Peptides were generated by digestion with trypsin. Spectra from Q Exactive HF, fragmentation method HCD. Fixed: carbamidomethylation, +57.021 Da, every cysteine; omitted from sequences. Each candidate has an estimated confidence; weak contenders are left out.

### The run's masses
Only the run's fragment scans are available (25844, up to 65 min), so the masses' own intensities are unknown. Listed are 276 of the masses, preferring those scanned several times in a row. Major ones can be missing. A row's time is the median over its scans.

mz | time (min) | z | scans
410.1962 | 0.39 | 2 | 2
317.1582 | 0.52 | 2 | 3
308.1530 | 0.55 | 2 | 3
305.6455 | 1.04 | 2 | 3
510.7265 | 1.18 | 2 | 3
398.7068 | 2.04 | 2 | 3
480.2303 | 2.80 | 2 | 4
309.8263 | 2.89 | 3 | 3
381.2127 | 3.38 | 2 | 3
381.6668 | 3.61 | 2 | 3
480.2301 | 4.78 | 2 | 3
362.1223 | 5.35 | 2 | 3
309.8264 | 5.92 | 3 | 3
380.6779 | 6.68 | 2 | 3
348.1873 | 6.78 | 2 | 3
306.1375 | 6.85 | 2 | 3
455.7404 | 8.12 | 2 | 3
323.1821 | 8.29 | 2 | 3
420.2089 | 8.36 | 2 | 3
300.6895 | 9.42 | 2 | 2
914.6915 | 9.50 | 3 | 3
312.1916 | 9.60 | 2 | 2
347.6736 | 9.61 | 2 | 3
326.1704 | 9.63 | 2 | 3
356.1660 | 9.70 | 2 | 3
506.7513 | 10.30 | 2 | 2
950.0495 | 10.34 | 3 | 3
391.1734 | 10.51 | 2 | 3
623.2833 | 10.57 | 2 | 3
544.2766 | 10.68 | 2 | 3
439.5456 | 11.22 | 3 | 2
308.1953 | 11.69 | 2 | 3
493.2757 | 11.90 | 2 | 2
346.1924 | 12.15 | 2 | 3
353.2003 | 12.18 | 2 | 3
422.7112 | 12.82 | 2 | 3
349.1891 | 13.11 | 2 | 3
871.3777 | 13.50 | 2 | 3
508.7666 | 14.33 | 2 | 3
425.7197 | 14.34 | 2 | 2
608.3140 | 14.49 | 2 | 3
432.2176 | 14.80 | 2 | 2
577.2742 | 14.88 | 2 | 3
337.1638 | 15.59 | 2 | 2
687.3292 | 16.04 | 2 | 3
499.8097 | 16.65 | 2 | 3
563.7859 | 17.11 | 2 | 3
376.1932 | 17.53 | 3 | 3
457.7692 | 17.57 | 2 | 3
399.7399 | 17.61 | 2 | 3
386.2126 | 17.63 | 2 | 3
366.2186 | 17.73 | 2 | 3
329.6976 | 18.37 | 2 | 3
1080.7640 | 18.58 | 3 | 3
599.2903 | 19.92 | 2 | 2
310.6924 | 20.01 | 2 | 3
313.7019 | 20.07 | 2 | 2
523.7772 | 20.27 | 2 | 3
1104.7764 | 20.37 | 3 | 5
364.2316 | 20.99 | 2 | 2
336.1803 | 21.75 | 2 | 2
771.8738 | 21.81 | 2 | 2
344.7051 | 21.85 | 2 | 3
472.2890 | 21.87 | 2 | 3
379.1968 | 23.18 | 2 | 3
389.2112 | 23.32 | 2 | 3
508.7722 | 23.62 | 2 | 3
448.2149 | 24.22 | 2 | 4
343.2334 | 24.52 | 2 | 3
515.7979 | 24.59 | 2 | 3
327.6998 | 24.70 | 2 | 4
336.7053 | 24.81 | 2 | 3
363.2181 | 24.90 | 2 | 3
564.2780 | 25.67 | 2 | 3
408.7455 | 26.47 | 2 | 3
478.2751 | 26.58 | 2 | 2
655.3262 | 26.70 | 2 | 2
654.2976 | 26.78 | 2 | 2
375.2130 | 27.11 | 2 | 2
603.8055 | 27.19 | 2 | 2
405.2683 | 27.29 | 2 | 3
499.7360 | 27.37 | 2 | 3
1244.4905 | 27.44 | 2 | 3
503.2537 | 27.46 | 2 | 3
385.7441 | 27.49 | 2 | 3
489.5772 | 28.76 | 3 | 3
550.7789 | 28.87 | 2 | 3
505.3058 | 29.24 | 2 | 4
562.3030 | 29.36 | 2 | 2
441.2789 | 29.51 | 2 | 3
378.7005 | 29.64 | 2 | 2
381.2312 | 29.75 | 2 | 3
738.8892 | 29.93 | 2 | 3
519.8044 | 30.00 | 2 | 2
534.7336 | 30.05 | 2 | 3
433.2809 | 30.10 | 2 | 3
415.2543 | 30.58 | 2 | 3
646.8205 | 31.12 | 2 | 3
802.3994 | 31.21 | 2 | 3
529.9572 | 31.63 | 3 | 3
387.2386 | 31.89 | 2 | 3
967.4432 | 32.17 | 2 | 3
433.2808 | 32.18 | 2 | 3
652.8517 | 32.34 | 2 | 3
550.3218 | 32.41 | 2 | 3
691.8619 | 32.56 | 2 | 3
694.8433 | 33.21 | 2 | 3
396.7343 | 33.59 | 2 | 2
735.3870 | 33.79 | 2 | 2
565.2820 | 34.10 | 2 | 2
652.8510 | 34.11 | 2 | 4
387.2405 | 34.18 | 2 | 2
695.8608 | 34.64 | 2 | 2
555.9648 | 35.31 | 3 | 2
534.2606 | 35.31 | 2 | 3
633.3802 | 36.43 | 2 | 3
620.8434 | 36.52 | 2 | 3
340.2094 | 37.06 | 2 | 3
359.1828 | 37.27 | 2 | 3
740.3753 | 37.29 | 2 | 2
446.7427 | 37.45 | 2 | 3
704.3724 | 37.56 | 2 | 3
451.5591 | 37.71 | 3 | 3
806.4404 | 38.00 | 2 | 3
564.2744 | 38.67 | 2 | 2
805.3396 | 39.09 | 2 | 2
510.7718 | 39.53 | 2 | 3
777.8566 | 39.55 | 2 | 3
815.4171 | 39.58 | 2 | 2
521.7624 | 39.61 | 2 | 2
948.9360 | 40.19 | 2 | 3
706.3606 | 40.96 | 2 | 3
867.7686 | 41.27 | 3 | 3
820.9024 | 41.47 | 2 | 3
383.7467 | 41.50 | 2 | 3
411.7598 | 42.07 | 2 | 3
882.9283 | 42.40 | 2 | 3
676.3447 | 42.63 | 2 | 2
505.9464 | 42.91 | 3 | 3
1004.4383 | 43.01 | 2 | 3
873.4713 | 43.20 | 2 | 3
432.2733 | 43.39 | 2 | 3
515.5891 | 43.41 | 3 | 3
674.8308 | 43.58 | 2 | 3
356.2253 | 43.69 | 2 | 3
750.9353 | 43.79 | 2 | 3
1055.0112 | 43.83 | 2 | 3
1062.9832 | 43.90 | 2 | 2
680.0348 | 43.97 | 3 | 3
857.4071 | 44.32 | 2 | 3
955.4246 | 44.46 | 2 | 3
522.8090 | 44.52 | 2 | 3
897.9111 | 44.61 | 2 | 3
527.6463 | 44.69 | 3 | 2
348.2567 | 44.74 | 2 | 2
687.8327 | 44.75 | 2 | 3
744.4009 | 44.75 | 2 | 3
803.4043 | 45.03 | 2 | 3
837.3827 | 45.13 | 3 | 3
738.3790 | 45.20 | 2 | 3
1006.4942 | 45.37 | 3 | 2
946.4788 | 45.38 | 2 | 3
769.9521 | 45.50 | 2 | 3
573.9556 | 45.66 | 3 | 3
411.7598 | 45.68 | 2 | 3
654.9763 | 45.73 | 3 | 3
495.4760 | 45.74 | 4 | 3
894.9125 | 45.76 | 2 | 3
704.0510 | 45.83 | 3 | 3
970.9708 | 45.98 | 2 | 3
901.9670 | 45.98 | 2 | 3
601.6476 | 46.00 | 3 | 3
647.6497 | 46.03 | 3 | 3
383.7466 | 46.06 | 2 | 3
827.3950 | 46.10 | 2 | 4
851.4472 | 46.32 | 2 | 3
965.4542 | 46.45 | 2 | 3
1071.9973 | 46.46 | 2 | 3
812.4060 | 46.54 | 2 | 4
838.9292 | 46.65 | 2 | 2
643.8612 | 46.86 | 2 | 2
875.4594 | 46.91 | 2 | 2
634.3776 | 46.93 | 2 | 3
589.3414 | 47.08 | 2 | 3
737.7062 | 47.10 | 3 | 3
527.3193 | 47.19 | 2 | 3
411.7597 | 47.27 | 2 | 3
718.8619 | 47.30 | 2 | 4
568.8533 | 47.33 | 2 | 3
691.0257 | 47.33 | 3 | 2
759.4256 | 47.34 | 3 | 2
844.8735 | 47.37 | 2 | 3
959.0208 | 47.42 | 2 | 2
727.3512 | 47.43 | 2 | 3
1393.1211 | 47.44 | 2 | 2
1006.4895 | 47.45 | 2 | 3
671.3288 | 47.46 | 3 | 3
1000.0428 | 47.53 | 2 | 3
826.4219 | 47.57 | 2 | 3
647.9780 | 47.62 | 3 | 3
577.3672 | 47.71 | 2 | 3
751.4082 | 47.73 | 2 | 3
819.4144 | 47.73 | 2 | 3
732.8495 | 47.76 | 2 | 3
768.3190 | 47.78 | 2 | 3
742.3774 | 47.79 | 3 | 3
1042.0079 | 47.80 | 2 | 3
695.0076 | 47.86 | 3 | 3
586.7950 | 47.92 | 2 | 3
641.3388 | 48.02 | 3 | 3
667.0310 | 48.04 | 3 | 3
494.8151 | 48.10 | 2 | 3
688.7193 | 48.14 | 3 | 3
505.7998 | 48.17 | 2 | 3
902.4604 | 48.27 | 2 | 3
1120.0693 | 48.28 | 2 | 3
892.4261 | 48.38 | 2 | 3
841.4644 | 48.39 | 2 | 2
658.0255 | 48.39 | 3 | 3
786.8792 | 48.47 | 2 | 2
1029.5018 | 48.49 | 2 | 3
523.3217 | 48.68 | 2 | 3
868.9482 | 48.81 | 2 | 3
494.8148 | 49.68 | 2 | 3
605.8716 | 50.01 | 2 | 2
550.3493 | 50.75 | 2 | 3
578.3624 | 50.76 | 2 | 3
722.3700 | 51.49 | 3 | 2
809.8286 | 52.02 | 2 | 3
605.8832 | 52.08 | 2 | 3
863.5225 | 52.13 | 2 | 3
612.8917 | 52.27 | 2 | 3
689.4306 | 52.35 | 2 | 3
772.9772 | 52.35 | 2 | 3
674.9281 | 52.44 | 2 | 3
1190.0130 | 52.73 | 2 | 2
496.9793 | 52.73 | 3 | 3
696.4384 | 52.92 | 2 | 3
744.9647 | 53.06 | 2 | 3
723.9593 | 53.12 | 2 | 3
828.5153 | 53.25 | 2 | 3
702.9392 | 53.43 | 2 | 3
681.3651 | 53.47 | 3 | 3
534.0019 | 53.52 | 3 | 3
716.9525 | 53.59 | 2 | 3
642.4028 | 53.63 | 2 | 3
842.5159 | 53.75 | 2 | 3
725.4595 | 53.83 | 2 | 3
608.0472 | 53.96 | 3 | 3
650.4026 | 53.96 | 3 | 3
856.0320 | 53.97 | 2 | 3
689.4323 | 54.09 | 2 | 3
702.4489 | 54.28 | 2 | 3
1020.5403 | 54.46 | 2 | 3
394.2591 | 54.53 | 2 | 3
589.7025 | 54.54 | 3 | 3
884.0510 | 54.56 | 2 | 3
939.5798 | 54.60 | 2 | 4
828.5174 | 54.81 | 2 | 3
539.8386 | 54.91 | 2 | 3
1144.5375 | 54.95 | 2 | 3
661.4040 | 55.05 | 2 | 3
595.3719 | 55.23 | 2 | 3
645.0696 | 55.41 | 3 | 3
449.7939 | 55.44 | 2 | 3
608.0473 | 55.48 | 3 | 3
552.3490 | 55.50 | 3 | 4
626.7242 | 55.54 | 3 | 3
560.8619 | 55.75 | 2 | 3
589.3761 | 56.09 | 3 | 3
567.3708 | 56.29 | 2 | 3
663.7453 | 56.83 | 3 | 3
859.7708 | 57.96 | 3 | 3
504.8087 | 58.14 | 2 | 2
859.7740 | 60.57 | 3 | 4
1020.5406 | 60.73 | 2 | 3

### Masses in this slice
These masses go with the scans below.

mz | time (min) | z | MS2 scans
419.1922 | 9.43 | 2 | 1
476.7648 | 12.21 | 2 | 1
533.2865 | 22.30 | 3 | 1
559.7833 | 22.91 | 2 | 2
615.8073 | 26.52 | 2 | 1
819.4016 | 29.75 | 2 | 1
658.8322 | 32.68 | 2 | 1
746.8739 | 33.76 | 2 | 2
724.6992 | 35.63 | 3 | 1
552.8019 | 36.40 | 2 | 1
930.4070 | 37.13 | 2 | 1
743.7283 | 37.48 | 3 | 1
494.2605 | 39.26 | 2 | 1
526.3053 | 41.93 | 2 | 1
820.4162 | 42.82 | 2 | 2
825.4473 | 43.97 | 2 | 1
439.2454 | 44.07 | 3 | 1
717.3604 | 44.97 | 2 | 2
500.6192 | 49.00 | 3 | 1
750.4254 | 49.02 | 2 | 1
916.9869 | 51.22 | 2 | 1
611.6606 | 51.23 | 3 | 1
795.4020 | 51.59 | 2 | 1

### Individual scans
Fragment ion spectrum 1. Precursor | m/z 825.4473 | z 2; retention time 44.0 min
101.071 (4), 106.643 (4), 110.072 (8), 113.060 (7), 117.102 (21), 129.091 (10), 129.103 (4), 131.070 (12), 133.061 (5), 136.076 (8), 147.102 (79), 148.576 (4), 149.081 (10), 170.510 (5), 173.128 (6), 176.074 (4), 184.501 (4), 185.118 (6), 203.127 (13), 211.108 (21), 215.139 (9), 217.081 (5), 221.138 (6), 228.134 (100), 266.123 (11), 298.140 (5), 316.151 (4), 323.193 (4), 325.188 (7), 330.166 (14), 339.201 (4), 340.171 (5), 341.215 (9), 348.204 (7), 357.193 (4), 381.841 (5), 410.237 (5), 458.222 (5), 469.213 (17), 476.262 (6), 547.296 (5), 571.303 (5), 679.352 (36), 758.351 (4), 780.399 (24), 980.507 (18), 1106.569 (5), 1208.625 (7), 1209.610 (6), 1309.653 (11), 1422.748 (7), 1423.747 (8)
Match: VQITDLSITPLHQAN 99%
Fragment annotation: 228.134 = b2 | 679.352 = y6 | 780.399 = y7 | 211.108 = b2-NH3 | 980.507 = y9 | 469.213 = y4 | 330.166 = int. ITD | 266.123 = int. HQ | 1309.653 = y12 | 341.215 = b3 | 215.139 = int. IT | 110.072 = Imm-H | 1423.747 = y13 isotope | 1422.748 = y13 | 348.204 = int. PLH | 1208.625 = y11 | 476.262 = int. PLHQ | 298.140 = int. DLS-H2O | 133.061 = y1 | 547.296 = y10++ | 458.222 = int. QITD | 217.081 = int. TD | 101.071 = Imm-Q | 316.151 = int. DLS

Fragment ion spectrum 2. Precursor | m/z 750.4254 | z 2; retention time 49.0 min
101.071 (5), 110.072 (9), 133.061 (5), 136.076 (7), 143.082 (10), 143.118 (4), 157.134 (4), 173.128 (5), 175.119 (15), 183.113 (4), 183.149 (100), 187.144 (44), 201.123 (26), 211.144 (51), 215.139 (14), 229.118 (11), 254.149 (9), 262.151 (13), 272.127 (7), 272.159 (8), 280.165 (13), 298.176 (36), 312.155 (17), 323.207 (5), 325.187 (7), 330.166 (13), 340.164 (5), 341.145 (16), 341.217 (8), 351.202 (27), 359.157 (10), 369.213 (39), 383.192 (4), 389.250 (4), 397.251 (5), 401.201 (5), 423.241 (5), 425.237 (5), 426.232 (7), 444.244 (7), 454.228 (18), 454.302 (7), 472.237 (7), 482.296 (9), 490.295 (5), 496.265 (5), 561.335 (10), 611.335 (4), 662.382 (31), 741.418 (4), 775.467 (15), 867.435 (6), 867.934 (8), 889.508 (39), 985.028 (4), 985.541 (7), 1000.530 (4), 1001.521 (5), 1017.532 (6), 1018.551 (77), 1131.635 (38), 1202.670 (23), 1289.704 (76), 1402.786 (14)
Match: PLSAIENLTATTLR 99%
Fragment annotation: 183.149 = a2 | 1018.551 = y9 | 1289.704 = y12 | 211.144 = b2 | 187.144 = int. LT-CO | 889.508 = y8 | 369.213 = b4 | 1131.635 = y10 | 298.176 = b3 | 662.382 = y6 | 351.202 = b4-H2O | 201.123 = int. LS | 1202.670 = y11 | 175.119 = y1 | 775.467 = y7 | 215.139 = int. LT | 1402.786 = y13 | 280.165 = b3-H2O | 561.335 = y5 | 254.149 = int. LSA-H2O | 482.296 = b5 | 341.217 = a4 | 272.159 = int. LSA | 454.302 = a5 | 401.201 = int. SAIE | 490.295 = y4 | 173.128 = int. LS-CO | 1001.521 = y9-NH3 | 611.335 = b6 | 389.250 = y3 | 183.113 = int. LS-H2O | 741.418 = parent-H2O++

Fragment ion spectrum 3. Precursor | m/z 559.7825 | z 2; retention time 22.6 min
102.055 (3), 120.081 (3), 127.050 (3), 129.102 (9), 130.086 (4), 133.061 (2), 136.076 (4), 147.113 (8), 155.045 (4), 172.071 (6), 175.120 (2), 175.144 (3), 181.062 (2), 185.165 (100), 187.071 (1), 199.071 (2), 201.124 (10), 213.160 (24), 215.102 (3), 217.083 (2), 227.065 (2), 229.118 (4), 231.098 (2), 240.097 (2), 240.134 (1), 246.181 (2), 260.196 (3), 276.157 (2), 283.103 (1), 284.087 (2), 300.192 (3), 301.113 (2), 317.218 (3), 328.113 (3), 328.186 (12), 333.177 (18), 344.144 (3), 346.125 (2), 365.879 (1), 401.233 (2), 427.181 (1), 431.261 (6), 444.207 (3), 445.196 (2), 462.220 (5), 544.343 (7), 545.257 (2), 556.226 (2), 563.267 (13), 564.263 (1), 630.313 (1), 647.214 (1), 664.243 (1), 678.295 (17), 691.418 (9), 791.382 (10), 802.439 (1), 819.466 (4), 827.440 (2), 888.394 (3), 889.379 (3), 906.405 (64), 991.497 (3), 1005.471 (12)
Match: LVDIDTEGEK 99%
Fragment annotation: 185.165 = a2 | 906.405 = y8 | 213.160 = b2 | 333.177 = y3 | 678.295 = y6 | 563.267 = y5 | 1005.471 = y9 | 328.186 = b3 | 791.382 = y7 | 201.124 = int. DI-CO | 129.102 = y1-H2O | 147.113 = y1 | 462.220 = y4 | 130.086 = y1-NH3 | 229.118 = int. DI | 888.394 = y8-H2O | 328.113 = int. DTE-H2O | 300.192 = a3 | 102.055 = Imm-E | 444.207 = y4-H2O | 215.102 = int. VD | 889.379 = y8-NH3 | 344.144 = int. DID | 199.071 = int. DT-H2O | 217.083 = int. DT | 445.196 = y4-NH3 | 545.257 = y5-H2O | 231.098 = int. TE | 346.125 = int. DTE | 276.157 = y2 | 187.071 = int. EG

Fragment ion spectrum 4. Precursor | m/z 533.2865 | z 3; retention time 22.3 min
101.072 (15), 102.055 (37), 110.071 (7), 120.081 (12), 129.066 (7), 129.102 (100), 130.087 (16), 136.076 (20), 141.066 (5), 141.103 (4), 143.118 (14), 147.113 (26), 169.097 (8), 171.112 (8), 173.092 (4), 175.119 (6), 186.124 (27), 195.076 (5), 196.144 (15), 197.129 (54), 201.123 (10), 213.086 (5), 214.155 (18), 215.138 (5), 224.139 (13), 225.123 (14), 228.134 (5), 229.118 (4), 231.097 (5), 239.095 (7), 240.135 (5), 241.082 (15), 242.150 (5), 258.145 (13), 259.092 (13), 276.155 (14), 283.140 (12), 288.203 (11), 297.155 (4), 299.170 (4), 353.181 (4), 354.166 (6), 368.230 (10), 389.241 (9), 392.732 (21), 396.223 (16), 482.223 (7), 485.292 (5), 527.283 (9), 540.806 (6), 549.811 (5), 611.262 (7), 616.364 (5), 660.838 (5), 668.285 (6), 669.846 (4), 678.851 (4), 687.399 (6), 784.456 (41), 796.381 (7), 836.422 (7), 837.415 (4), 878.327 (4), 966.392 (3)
Match: QLEEEGKPANIIEK 99%
Fragment annotation: 129.102 = y1-H2O | 784.456 = y7 | 102.055 = Imm-E | 147.113 = y1 | 392.732 = y7++ | 214.155 = a2 | 396.223 = int. PANI | 130.087 = y1-NH3 | 101.072 = a1 | 225.123 = b2-NH3 | 276.155 = y2 | 224.139 = b2-H2O | 258.145 = y2-H2O | 283.140 = int. PAN | 389.241 = y3 | 527.283 = parent-H2O+++ | 482.223 = b4-H2O | 796.381 = b7-H2O | 611.262 = b5-H2O | 540.806 = y10-H2O++ | 354.166 = b3-NH3 | 668.285 = b6-H2O | 687.399 = y6 | 242.150 = b2 | 485.292 = y9++ | 549.811 = y10++ | 616.364 = y5 | 678.851 = y12++ | 299.170 = int. ANI | 353.181 = b3-H2O | 669.846 = y12-H2O++

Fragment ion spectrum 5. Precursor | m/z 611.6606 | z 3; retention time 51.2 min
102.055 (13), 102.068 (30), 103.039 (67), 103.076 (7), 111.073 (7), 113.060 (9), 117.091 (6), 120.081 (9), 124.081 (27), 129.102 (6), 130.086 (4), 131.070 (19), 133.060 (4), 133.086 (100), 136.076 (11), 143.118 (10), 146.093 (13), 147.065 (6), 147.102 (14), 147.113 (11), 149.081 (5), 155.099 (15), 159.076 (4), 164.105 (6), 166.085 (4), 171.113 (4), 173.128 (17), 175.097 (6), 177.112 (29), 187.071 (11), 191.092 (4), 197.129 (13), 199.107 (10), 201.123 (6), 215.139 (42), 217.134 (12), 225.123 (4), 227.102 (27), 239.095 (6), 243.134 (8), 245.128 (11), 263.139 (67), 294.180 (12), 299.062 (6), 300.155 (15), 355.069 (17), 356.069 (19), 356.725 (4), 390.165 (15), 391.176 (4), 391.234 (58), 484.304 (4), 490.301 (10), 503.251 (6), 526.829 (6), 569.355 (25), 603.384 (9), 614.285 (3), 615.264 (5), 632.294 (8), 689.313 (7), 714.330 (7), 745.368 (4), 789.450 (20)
Match: EIPEYLEGIGELVPFK 99%
Fragment annotation: 391.234 = y3 | 215.139 = a2 | 789.450 = y7 | 390.165 = int. PEY | 300.155 = int. LEG | 102.055 = a1 | 294.180 = y2 | 136.076 = Imm-Y | 147.113 = y1 | 490.301 = y4 | 120.081 = Imm-F | 603.384 = y5 | 632.294 = b5 | 243.134 = b2 | 689.313 = int. PEYLEG | 503.251 = int. IPEY | 129.102 = y1-H2O | 130.086 = y1-NH3 | 225.123 = b2-H2O | 745.368 = b6 | 614.285 = b5-H2O

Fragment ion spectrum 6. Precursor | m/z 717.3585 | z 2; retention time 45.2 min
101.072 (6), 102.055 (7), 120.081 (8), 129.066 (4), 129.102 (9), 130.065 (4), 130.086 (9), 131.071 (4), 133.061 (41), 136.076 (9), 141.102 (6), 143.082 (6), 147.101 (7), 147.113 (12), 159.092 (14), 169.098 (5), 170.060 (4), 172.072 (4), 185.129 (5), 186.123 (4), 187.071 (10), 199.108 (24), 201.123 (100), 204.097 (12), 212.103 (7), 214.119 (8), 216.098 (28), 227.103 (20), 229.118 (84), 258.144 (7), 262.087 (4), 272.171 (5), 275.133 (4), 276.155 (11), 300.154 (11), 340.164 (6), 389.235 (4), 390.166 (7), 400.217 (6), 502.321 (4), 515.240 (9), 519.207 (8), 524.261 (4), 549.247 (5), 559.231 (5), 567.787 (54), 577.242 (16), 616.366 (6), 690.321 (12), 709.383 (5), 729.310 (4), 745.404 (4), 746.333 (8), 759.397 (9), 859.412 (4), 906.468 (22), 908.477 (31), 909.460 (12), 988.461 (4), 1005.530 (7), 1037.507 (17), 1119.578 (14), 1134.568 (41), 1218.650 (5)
Match: DLAPEYENLLEK 99%
Fragment annotation: 201.123 = a2 | 229.118 = b2 | 567.787 = y9++ | 1134.568 = y9 | 908.477 = y7 | 199.108 = int. PE-CO | 227.103 = int. PE | 1037.507 = y8 | 147.113 = y1 | 300.154 = b3 | 276.155 = y2 | 130.086 = y1-NH3 | 136.076 = Imm-Y | 129.102 = y1-H2O | 746.333 = int. PEYENL | 519.207 = int. PEYE | 258.144 = y2-H2O | 102.055 = Imm-E | 390.166 = int. PEY | 141.102 = int. AP-CO | 616.366 = y5 | 169.098 = int. AP | 185.129 = int. LA | 389.235 = y3 | 745.404 = y6 | 502.321 = y4

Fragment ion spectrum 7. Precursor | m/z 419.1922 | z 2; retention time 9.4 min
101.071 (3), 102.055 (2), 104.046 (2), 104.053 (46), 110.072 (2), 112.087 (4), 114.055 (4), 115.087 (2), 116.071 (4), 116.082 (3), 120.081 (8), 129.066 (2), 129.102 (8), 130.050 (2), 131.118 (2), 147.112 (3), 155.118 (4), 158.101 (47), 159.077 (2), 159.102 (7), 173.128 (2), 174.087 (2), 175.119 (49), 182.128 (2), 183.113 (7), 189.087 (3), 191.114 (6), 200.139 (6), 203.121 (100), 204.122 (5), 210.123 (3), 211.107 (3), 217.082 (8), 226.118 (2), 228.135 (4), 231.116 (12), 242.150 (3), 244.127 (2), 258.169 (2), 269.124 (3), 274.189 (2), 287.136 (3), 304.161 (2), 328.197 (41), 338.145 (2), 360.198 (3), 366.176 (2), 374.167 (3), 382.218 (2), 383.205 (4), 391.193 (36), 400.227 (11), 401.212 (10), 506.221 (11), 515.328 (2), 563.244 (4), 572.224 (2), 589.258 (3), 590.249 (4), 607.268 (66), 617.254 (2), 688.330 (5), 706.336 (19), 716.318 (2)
Match: MVTDSER 99%
Fragment annotation: 203.121 = a2 | 607.268 = y5 | 175.119 = y1 | 104.053 = Imm-M | 391.193 = y3 | 706.336 = y6 | 231.116 = b2 | 506.221 = y4 | 217.082 = int. TD | 688.330 = y6-H2O | 112.087 = Imm-R-NH3 | 189.087 = int. TD-CO | 287.136 = y2-NH3 | 374.167 = y3-NH3 | 589.258 = y5-H2O | 102.055 = Imm-E | 304.161 = y2

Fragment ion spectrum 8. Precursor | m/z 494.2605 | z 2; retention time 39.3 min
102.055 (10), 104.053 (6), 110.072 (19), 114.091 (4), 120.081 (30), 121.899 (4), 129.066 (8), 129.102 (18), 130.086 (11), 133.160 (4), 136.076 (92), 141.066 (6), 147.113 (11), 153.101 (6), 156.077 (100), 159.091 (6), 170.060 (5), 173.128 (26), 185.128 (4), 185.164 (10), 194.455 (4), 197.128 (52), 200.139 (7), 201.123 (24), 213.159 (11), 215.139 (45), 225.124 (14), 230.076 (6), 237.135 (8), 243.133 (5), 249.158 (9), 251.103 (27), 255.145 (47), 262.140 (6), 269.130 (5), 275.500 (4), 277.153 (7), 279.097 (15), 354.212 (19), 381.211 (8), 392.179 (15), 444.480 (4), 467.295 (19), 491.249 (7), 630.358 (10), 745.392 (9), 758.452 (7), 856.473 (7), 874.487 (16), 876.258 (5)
Match: ELDYLVVH 99%
Fragment annotation: 156.077 = y1 | 136.076 = Imm-Y | 255.145 = y2 | 215.139 = a2 | 251.103 = int. DY-CO | 467.295 = y4 | 354.212 = y3 | 110.072 = Imm-H | 279.097 = int. DY | 392.179 = int. LDY | 225.124 = b2-H2O | 213.159 = int. LV | 102.055 = a1 | 630.358 = y5 | 185.164 = int. LV-CO | 249.158 = int. YL-CO | 745.392 = y6 | 237.135 = y2-H2O | 277.153 = int. YL | 491.249 = int. DYLV | 243.133 = b2

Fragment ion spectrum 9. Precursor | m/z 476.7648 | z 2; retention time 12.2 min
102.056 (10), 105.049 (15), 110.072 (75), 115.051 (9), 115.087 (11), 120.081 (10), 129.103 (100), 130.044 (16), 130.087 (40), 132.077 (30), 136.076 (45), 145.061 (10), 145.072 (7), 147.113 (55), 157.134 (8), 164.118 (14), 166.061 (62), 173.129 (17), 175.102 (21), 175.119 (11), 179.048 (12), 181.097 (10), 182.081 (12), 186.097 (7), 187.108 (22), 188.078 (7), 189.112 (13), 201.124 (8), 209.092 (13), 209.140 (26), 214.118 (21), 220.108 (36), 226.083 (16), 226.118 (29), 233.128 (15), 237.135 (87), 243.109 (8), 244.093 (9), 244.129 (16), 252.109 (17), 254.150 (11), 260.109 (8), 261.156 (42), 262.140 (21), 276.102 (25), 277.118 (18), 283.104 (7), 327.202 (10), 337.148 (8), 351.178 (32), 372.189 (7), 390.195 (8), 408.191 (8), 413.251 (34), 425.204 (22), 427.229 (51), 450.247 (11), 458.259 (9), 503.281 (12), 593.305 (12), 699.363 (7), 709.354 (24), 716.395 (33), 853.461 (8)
Match: VHNVLENK 99%
Fragment annotation: 129.103 = y1-H2O | 237.135 = b2 | 110.072 = Imm-H | 147.113 = y1 | 427.229 = y7++ | 261.156 = y2 | 130.087 = y1-NH3 | 716.395 = y6 | 351.178 = b3 | 209.140 = a2 | 244.129 = y2-NH3 | 503.281 = y4 | 450.247 = b4 | 327.202 = int. NVL | 102.056 = Imm-E | 390.195 = y3 | 853.461 = y7 | 699.363 = y6-NH3 | 372.189 = y3-H2O

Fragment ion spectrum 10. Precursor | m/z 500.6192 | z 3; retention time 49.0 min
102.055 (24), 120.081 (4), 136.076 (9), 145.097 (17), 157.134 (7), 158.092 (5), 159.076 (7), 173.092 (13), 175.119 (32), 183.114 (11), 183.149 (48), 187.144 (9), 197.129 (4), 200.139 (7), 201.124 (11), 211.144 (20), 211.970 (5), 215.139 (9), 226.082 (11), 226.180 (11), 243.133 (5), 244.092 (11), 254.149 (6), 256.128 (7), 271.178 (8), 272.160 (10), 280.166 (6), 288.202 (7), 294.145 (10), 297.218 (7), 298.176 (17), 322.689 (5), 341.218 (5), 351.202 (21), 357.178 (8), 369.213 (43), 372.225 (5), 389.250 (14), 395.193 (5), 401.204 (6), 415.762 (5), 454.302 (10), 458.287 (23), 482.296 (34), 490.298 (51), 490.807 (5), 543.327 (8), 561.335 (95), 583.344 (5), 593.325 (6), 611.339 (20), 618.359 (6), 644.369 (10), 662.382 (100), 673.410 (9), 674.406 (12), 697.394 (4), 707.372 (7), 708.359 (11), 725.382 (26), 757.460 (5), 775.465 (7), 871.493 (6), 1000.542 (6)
The same neutral mass as scan 2, at another charge and at about the same time. Shared peaks include that scan's b5, b6, y1, y3, y4, y5, y6 and y7.
Match: PLSAIENLTATTLR 99%
Fragment annotation: 662.382 = y6 | 561.335 = y5 | 490.298 = y4 | 183.149 = a2 | 369.213 = b4 | 482.296 = b5 | 175.119 = y1 | 725.382 = b7 | 102.055 = Imm-E | 351.202 = b4-H2O | 611.339 = b6 | 211.144 = b2 | 145.097 = int. TA-CO | 298.176 = b3 | 389.250 = y3 | 173.092 = int. TA | 201.124 = int. LS | 226.082 = int. EN-H2O | 244.092 = int. EN | 183.114 = int. LS-H2O | 708.359 = b7-NH3 | 454.302 = a5 | 644.369 = y6-H2O | 272.160 = int. LSA | 215.139 = int. LT | 187.144 = int. LT-CO | 271.178 = y2-NH3 | 357.178 = int. IEN | 543.327 = y5-H2O | 775.465 = y7 | 707.372 = b7-H2O | 159.076 = int. SA | 288.202 = y2 | 280.166 = b3-H2O | 1000.542 = y9-H2O | 254.149 = int. LSA-H2O | 593.325 = b6-H2O | 401.204 = int. SAIE | 871.493 = y8-H2O | 243.133 = int. IE | 341.218 = a4 | 158.092 = y1-NH3 | 583.344 = a6 | 322.689 = y6-H2O++ | 757.460 = y7-H2O | 372.225 = y3-NH3 | 197.129 = int. LT-H2O

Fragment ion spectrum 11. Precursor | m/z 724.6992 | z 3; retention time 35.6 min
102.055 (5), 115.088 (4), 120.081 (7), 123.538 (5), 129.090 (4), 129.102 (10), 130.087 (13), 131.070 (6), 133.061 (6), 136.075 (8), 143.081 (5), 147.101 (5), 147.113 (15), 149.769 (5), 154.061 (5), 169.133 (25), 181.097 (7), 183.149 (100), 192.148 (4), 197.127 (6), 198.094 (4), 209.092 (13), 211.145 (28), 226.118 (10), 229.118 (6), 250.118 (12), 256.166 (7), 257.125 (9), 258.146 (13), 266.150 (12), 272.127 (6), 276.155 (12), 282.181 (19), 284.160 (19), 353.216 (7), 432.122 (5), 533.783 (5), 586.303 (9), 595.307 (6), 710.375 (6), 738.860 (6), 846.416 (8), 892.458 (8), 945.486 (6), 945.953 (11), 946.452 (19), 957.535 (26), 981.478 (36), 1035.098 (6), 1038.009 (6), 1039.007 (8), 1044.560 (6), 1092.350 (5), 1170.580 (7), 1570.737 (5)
Match: PIAAEVDENERFPVETVEK 90%
Fragment annotation: 183.149 = a2 | 981.478 = y17++ | 211.145 = b2 | 169.133 = int. PV-CO | 282.181 = b3 | 946.452 = y16++ isotope | 147.113 = y1 | 258.146 = y2-H2O | 130.087 = y1-NH3 | 276.155 = y2 | 945.953 = y16++ | 129.102 = y1-H2O | 120.081 = Imm-F | 256.166 = int. IAA | 353.216 = b4 | 229.118 = int. EV | 197.127 = int. PV | 1038.009 = y18++ | 738.860 = y12++ | 102.055 = Imm-E | 143.081 = int. AA | 115.088 = int. AA-CO

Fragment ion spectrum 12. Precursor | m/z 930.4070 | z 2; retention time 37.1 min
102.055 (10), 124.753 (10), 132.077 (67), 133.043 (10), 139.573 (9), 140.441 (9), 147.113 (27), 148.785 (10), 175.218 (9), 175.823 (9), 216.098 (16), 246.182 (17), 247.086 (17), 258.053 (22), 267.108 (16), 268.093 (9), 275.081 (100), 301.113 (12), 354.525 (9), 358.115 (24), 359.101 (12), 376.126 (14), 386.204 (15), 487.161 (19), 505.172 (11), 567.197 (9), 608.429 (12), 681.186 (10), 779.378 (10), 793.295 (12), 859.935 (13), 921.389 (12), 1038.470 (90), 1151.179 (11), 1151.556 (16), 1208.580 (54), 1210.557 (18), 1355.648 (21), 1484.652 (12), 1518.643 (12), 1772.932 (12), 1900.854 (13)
Match: NCTEFGIGCTCSNLVK 99%
Fragment annotation: 275.081 = b2 | 1038.470 = y9 | 1208.580 = y11 | 147.113 = y1 | 358.115 = b3-H2O | 258.053 = b2-NH3 | 1355.648 = y12 | 487.161 = b4-H2O | 246.182 = y2 | 247.086 = a2 | 1151.556 = y10 | 376.126 = b3 | 359.101 = b3-NH3 | 505.172 = b4 | 133.043 = Imm-C(cam) | 102.055 = Imm-E

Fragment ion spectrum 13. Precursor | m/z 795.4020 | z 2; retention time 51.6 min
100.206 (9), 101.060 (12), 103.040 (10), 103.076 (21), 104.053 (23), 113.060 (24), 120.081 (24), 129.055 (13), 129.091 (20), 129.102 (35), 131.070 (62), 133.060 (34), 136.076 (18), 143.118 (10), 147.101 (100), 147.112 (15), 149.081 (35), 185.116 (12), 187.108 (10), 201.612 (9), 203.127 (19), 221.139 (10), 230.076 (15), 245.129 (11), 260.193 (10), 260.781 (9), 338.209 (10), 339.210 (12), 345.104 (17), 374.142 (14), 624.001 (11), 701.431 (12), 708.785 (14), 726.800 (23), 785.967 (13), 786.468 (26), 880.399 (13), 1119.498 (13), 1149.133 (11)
Match: no reliable match

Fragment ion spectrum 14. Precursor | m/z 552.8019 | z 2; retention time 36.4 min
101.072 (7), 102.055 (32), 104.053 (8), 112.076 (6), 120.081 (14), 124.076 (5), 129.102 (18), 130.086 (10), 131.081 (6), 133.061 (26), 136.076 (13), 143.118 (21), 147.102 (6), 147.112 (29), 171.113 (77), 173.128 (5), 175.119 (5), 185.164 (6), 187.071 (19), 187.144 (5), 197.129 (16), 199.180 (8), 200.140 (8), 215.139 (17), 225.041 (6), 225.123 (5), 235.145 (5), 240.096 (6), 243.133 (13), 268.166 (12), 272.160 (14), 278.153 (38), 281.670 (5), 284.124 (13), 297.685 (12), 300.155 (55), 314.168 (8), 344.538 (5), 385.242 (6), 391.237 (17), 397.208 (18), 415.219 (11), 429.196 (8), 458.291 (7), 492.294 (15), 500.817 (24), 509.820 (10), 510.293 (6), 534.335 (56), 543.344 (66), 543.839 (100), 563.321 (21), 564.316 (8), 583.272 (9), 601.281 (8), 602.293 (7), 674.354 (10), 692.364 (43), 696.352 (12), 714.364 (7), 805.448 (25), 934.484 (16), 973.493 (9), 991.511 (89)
Match: IGEIEATIMK 99%
Fragment annotation: 991.511 = y9 | 171.113 = b2 | 300.155 = b3 | 692.364 = y6 | 278.153 = y2 | 102.055 = Imm-E | 147.112 = y1 | 805.448 = y7 | 563.321 = y5 | 143.118 = a2 | 187.071 = int. GE | 129.102 = y1-H2O | 215.139 = int. TI | 391.237 = y3 | 934.484 = y8 | 197.129 = int. TI-H2O | 272.160 = a3 | 243.133 = int. EI | 696.352 = b7-H2O | 415.219 = int. IEAT | 130.086 = y1-NH3 | 674.354 = y6-H2O | 973.493 = y9-H2O | 104.053 = Imm-M | 429.196 = int. GEIE | 314.168 = int. IEA | 714.364 = b7 | 187.144 = int. TI-CO | 225.123 = int. EI-H2O

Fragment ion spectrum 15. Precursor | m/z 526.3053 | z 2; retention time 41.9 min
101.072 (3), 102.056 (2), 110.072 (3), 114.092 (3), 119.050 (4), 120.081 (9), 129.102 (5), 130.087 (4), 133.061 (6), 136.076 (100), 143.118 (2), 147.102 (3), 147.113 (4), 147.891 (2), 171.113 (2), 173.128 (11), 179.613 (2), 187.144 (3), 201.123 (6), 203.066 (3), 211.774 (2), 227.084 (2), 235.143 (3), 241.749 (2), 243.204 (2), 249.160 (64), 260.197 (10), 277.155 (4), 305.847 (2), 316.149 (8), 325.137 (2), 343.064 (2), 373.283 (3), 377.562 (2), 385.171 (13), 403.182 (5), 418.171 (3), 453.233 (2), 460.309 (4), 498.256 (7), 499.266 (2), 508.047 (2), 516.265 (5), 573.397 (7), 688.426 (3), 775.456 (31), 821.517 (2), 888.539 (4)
Match: YISDISLLK 99%
Fragment annotation: 136.076 = Imm-Y | 249.160 = a2 | 775.456 = y7 | 173.128 = int. IS-CO | 260.197 = y2 | 316.149 = int. ISD | 573.397 = y5 | 201.123 = int. IS | 129.102 = y1-H2O | 403.182 = int. SDIS | 888.539 = y8 | 147.113 = y1 | 277.155 = b2 | 460.309 = y4 | 130.087 = y1-NH3 | 373.283 = y3 | 688.426 = y6 | 203.066 = int. SD

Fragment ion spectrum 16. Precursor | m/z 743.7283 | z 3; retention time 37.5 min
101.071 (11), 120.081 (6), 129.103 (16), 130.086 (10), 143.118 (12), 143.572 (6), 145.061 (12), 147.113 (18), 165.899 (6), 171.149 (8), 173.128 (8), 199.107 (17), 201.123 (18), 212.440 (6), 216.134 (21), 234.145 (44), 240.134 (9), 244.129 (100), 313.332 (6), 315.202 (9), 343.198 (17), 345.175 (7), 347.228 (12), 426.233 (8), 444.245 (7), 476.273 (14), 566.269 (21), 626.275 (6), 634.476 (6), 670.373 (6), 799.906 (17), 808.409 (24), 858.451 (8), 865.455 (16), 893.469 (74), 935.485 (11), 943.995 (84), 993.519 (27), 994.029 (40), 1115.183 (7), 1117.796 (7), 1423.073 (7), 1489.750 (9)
Match: SGVVTGIQSSGLREPLGDEISK 90%
Fragment annotation: 244.129 = b3 | 943.995 = y18++ | 893.469 = y17++ | 234.145 = y2 | 994.029 = y19++ isotope | 993.519 = y19++ | 808.409 = y15++ | 216.134 = a3 | 147.113 = y1 | 201.123 = int. VT | 343.198 = b4 | 799.906 = y15-NH3++ | 129.103 = y1-H2O | 476.273 = y4 | 347.228 = y3 | 145.061 = b2 | 101.071 = Imm-Q | 935.485 = y18-NH3++ | 130.086 = y1-NH3 | 315.202 = a4 | 858.451 = y8 | 426.233 = b5-H2O | 173.128 = int. VT-CO | 345.175 = int. SSGL | 444.245 = b5

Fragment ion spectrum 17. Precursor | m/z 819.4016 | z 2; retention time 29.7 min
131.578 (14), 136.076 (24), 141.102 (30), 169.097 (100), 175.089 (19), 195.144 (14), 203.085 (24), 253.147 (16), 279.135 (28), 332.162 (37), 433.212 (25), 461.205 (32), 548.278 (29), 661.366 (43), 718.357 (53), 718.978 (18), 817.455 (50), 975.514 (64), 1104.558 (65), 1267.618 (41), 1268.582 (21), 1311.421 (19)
Match: MAPAYEGTGVIAGSASR 90%
Fragment annotation: 169.097 = int. AP | 1104.558 = y12 | 975.514 = y11 | 718.357 = y15++ | 817.455 = y9 | 661.366 = y7 | 1267.618 = y13 | 332.162 = int. PAY | 461.205 = int. PAYE | 141.102 = int. AP-CO | 548.278 = y6 | 203.085 = b2 | 136.076 = Imm-Y | 175.089 = a2

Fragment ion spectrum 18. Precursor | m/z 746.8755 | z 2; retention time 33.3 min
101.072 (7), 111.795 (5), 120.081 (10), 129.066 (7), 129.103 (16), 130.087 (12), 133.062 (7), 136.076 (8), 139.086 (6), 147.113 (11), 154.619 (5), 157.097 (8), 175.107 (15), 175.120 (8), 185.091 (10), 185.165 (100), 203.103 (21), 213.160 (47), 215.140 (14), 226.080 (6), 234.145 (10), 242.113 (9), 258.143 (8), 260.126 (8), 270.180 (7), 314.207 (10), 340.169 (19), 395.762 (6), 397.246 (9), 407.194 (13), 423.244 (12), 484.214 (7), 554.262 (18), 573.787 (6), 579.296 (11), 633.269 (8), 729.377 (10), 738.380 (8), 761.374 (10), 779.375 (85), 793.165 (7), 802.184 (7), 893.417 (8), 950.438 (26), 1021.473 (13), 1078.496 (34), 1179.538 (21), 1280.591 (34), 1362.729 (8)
Match: VITTGAGNPGAFMEK 99%
Fragment annotation: 185.165 = a2 | 779.375 = y7 | 213.160 = b2 | 1280.591 = y13 | 1078.496 = y11 | 950.438 = y9 | 1179.538 = y12 | 203.103 = int. TT | 554.262 = y4 | 129.103 = y1-H2O | 175.107 = int. TT-CO | 215.140 = int. IT | 1021.473 = y10 | 407.194 = y3 | 130.087 = y1-NH3 | 147.113 = y1 | 314.207 = b3 | 120.081 = Imm-F | 185.091 = int. TT-H2O | 242.113 = int. TTG-H2O | 397.246 = b4-H2O | 893.417 = y8 | 260.126 = int. TTG | 633.269 = int. PGAFME | 258.143 = y2-H2O | 129.066 = int. GA | 101.072 = int. GA-CO

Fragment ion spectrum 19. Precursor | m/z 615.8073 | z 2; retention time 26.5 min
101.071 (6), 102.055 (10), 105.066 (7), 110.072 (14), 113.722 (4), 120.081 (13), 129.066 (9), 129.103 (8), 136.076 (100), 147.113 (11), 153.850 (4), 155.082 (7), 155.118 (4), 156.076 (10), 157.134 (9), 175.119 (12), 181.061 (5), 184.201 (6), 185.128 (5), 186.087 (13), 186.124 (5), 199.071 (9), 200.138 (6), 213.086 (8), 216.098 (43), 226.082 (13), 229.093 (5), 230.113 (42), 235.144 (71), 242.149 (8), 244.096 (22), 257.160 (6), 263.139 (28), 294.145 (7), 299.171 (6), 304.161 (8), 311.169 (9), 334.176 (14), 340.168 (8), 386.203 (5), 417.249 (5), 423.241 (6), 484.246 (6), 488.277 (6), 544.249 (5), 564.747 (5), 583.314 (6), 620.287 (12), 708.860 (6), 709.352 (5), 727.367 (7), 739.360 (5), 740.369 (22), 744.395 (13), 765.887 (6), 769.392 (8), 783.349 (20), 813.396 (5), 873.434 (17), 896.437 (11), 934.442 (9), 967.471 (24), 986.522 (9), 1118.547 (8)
Match: ENIEQQALER picked at isotope +1 90%
Fragment annotation: 216.098 = a2 | 244.096 = b2 | 873.434 = y7 | 226.082 = b2-H2O | 744.395 = y6 | 175.119 = y1 | 102.055 = a1 | 986.522 = y8 | 304.161 = y2 | 727.367 = y6-NH3 | 101.071 = Imm-Q | 488.277 = y4 | 417.249 = y3

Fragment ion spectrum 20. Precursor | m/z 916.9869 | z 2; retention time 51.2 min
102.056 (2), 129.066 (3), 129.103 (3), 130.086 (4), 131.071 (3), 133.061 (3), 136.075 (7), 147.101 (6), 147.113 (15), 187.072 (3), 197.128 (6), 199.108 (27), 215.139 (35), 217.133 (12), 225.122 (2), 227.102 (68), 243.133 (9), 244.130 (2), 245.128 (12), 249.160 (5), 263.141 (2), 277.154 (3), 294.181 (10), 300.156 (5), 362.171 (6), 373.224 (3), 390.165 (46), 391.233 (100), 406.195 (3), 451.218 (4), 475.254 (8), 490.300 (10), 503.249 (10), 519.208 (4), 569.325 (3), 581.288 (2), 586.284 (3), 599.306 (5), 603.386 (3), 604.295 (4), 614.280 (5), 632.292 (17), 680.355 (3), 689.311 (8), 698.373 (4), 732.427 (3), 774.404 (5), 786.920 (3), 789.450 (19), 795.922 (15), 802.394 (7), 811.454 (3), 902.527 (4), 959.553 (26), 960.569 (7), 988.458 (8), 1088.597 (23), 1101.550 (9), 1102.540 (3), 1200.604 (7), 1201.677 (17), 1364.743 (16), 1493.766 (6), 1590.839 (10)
The same neutral mass as scan 5, in a different charge state and at about the same time. The peaks in common include that scan's b2, b5, y1, y2, y3, y4, y5 and y7.
Match: EIPEYLEGIGELVPFK 99%
Fragment annotation: 391.233 = y3 | 227.102 = int. PE | 390.165 = int. PEY | 215.139 = a2 | 199.108 = int. PE-CO | 959.553 = y9 | 1088.597 = y10 | 789.450 = y7 | 632.292 = b5 | 1201.677 = y11 | 1364.743 = y12 | 147.113 = y1 | 795.922 = y14++ | 245.128 = int. PF | 217.133 = int. PF-CO | 294.181 = y2 | 1590.839 = y14 | 490.300 = y4 | 503.249 = int. IPEY | 243.133 = b2 | 1101.550 = b10 | 689.311 = int. PEYLEG | 136.075 = Imm-Y | 197.128 = int. VP | 300.156 = int. LEG | 614.280 = b5-H2O | 451.218 = b4-H2O | 604.295 = a5 | 130.086 = y1-NH3 | 902.527 = y8 | 732.427 = y6 | 277.154 = y2-NH3 | 786.920 = y14-H2O++ | 406.195 = int. EYL | 129.103 = y1-H2O | 603.386 = y5 | 373.224 = y3-H2O | 187.072 = int. EG | 102.056 = a1 | 225.122 = b2-H2O

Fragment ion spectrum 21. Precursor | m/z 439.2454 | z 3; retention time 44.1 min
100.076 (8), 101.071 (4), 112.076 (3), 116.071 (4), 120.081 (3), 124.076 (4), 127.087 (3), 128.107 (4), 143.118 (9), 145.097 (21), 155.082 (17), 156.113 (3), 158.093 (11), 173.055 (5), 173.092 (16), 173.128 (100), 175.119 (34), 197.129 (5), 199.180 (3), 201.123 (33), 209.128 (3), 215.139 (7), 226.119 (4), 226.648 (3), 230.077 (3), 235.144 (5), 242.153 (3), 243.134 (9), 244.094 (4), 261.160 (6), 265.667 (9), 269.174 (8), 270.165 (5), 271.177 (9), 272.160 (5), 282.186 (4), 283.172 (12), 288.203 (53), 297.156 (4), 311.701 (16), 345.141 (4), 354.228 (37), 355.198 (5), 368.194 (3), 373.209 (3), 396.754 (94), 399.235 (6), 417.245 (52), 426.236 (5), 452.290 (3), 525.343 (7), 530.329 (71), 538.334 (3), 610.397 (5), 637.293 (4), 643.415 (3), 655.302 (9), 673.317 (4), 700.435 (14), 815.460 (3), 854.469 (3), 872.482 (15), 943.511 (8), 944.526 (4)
Match: SLATAGDGLIELR 99%
Fragment annotation: 173.128 = a2 | 530.329 = y4 | 288.203 = y2 | 417.245 = y3 | 175.119 = y1 | 201.123 = b2 | 145.097 = int. AT-CO | 155.082 = int. AT-H2O | 173.092 = int. AT | 872.482 = y8 | 700.435 = y6 | 158.093 = y1-NH3 | 265.667 = y4++ | 655.302 = b8-H2O | 243.134 = int. IE | 271.177 = y2-NH3 | 943.511 = y9 | 215.139 = int. IE-CO | 399.235 = y3-H2O | 355.198 = b4-H2O | 426.236 = b5-H2O | 173.055 = int. GD | 272.160 = b3 | 673.317 = b8 | 244.094 = int. AGD | 345.141 = int. TAGD | 373.209 = b4 | 815.460 = y7 | 854.469 = y8-H2O | 643.415 = y5 | 209.128 = y3++ | 230.077 = int. GDG

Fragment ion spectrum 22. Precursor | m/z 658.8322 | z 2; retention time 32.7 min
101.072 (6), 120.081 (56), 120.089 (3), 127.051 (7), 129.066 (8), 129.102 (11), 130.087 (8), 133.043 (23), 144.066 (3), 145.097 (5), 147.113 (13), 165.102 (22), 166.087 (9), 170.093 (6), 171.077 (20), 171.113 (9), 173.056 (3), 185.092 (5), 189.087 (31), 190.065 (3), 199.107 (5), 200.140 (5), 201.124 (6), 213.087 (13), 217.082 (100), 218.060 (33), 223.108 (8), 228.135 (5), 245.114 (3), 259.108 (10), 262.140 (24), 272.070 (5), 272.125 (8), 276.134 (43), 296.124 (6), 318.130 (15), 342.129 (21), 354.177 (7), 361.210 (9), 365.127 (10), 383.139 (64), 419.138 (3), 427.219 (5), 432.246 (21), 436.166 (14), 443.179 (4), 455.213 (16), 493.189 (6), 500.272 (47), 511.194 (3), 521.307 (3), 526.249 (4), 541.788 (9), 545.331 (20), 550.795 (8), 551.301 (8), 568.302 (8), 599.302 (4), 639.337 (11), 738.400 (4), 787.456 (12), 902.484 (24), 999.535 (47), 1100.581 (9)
Match: TDTPN(+0.98)EIIAVDK 99%
Fragment annotation: 217.082 = b2 | 500.272 = y9++ | 999.535 = y9 | 189.087 = a2 | 902.484 = y8 | 262.140 = y2 | 342.129 = int. PN(+0.98)E | 432.246 = y4 | 545.331 = y5 | 455.213 = int. PN(+0.98)EI | 318.130 = b3 | 213.087 = int. PN(+0.98) | 147.113 = y1 | 787.456 = y7 | 129.102 = y1-H2O | 639.337 = int. PN(+0.98)EIIA | 361.210 = y3 | 541.788 = y10-H2O++ | 171.113 = int. AV | 1100.581 = y10 | 551.301 = y10++ isotope | 568.302 = int. PN(+0.98)EII | 130.087 = y1-NH3 | 550.795 = y10++ | 185.092 = int. PN(+0.98)-CO | 199.107 = int. TP | 599.302 = y11-H2O++ | 443.179 = int. TPN(+0.98)E | 245.114 = y2-NH3

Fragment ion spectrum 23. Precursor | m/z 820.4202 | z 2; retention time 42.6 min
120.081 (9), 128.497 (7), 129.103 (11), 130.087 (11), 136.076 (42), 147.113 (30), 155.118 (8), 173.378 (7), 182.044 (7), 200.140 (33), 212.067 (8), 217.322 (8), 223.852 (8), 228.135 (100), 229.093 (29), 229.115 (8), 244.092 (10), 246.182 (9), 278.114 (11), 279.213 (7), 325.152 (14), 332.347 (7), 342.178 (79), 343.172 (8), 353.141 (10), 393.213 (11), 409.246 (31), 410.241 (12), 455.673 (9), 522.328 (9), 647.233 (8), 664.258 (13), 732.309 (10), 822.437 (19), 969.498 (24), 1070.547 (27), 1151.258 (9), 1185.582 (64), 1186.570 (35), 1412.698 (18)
Match: INNIDTFGNEIYVK 99%
Fragment annotation: 228.135 = b2 | 342.178 = b3 | 1185.582 = y10 | 136.076 = Imm-Y | 200.140 = a2 | 409.246 = y3 | 147.113 = y1 | 229.093 = int. NN | 1070.547 = y9 | 969.498 = y8 | 822.437 = y7 | 1412.698 = y12 | 325.152 = b3-NH3 | 130.087 = y1-NH3 | 129.103 = y1-H2O | 244.092 = int. NE | 522.328 = y4 | 246.182 = y2 | 120.081 = Imm-F

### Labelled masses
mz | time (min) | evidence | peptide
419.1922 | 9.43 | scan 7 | MVTDSER
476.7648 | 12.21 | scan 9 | VHNVLENK
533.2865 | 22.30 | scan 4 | QLEEEGKPANIIEK
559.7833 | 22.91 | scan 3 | LVDIDTEGEK
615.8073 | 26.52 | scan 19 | ENIEQQALER picked at isotope +1
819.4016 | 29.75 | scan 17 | MAPAYEGTGVIAGSASR
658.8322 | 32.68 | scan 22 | TDTPN(+0.98)EIIAVDK
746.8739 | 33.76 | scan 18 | VITTGAGNPGAFMEK
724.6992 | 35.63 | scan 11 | PIAAEVDENERFPVETVEK
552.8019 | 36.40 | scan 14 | IGEIEATIMK
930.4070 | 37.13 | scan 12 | NCTEFGIGCTCSNLVK
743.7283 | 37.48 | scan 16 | SGVVTGIQSSGLREPLGDEISK
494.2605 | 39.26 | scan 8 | ELDYLVVH
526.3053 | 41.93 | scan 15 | YISDISLLK
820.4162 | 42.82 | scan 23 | INNIDTFGNEIYVK
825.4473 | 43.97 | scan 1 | VQITDLSITPLHQAN
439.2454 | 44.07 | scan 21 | SLATAGDGLIELR
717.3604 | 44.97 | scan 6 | DLAPEYENLLEK
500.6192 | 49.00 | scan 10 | PLSAIENLTATTLR
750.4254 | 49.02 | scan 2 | PLSAIENLTATTLR
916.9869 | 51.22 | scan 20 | EIPEYLEGIGELVPFK
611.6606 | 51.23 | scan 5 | EIPEYLEGIGELVPFK
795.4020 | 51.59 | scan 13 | no label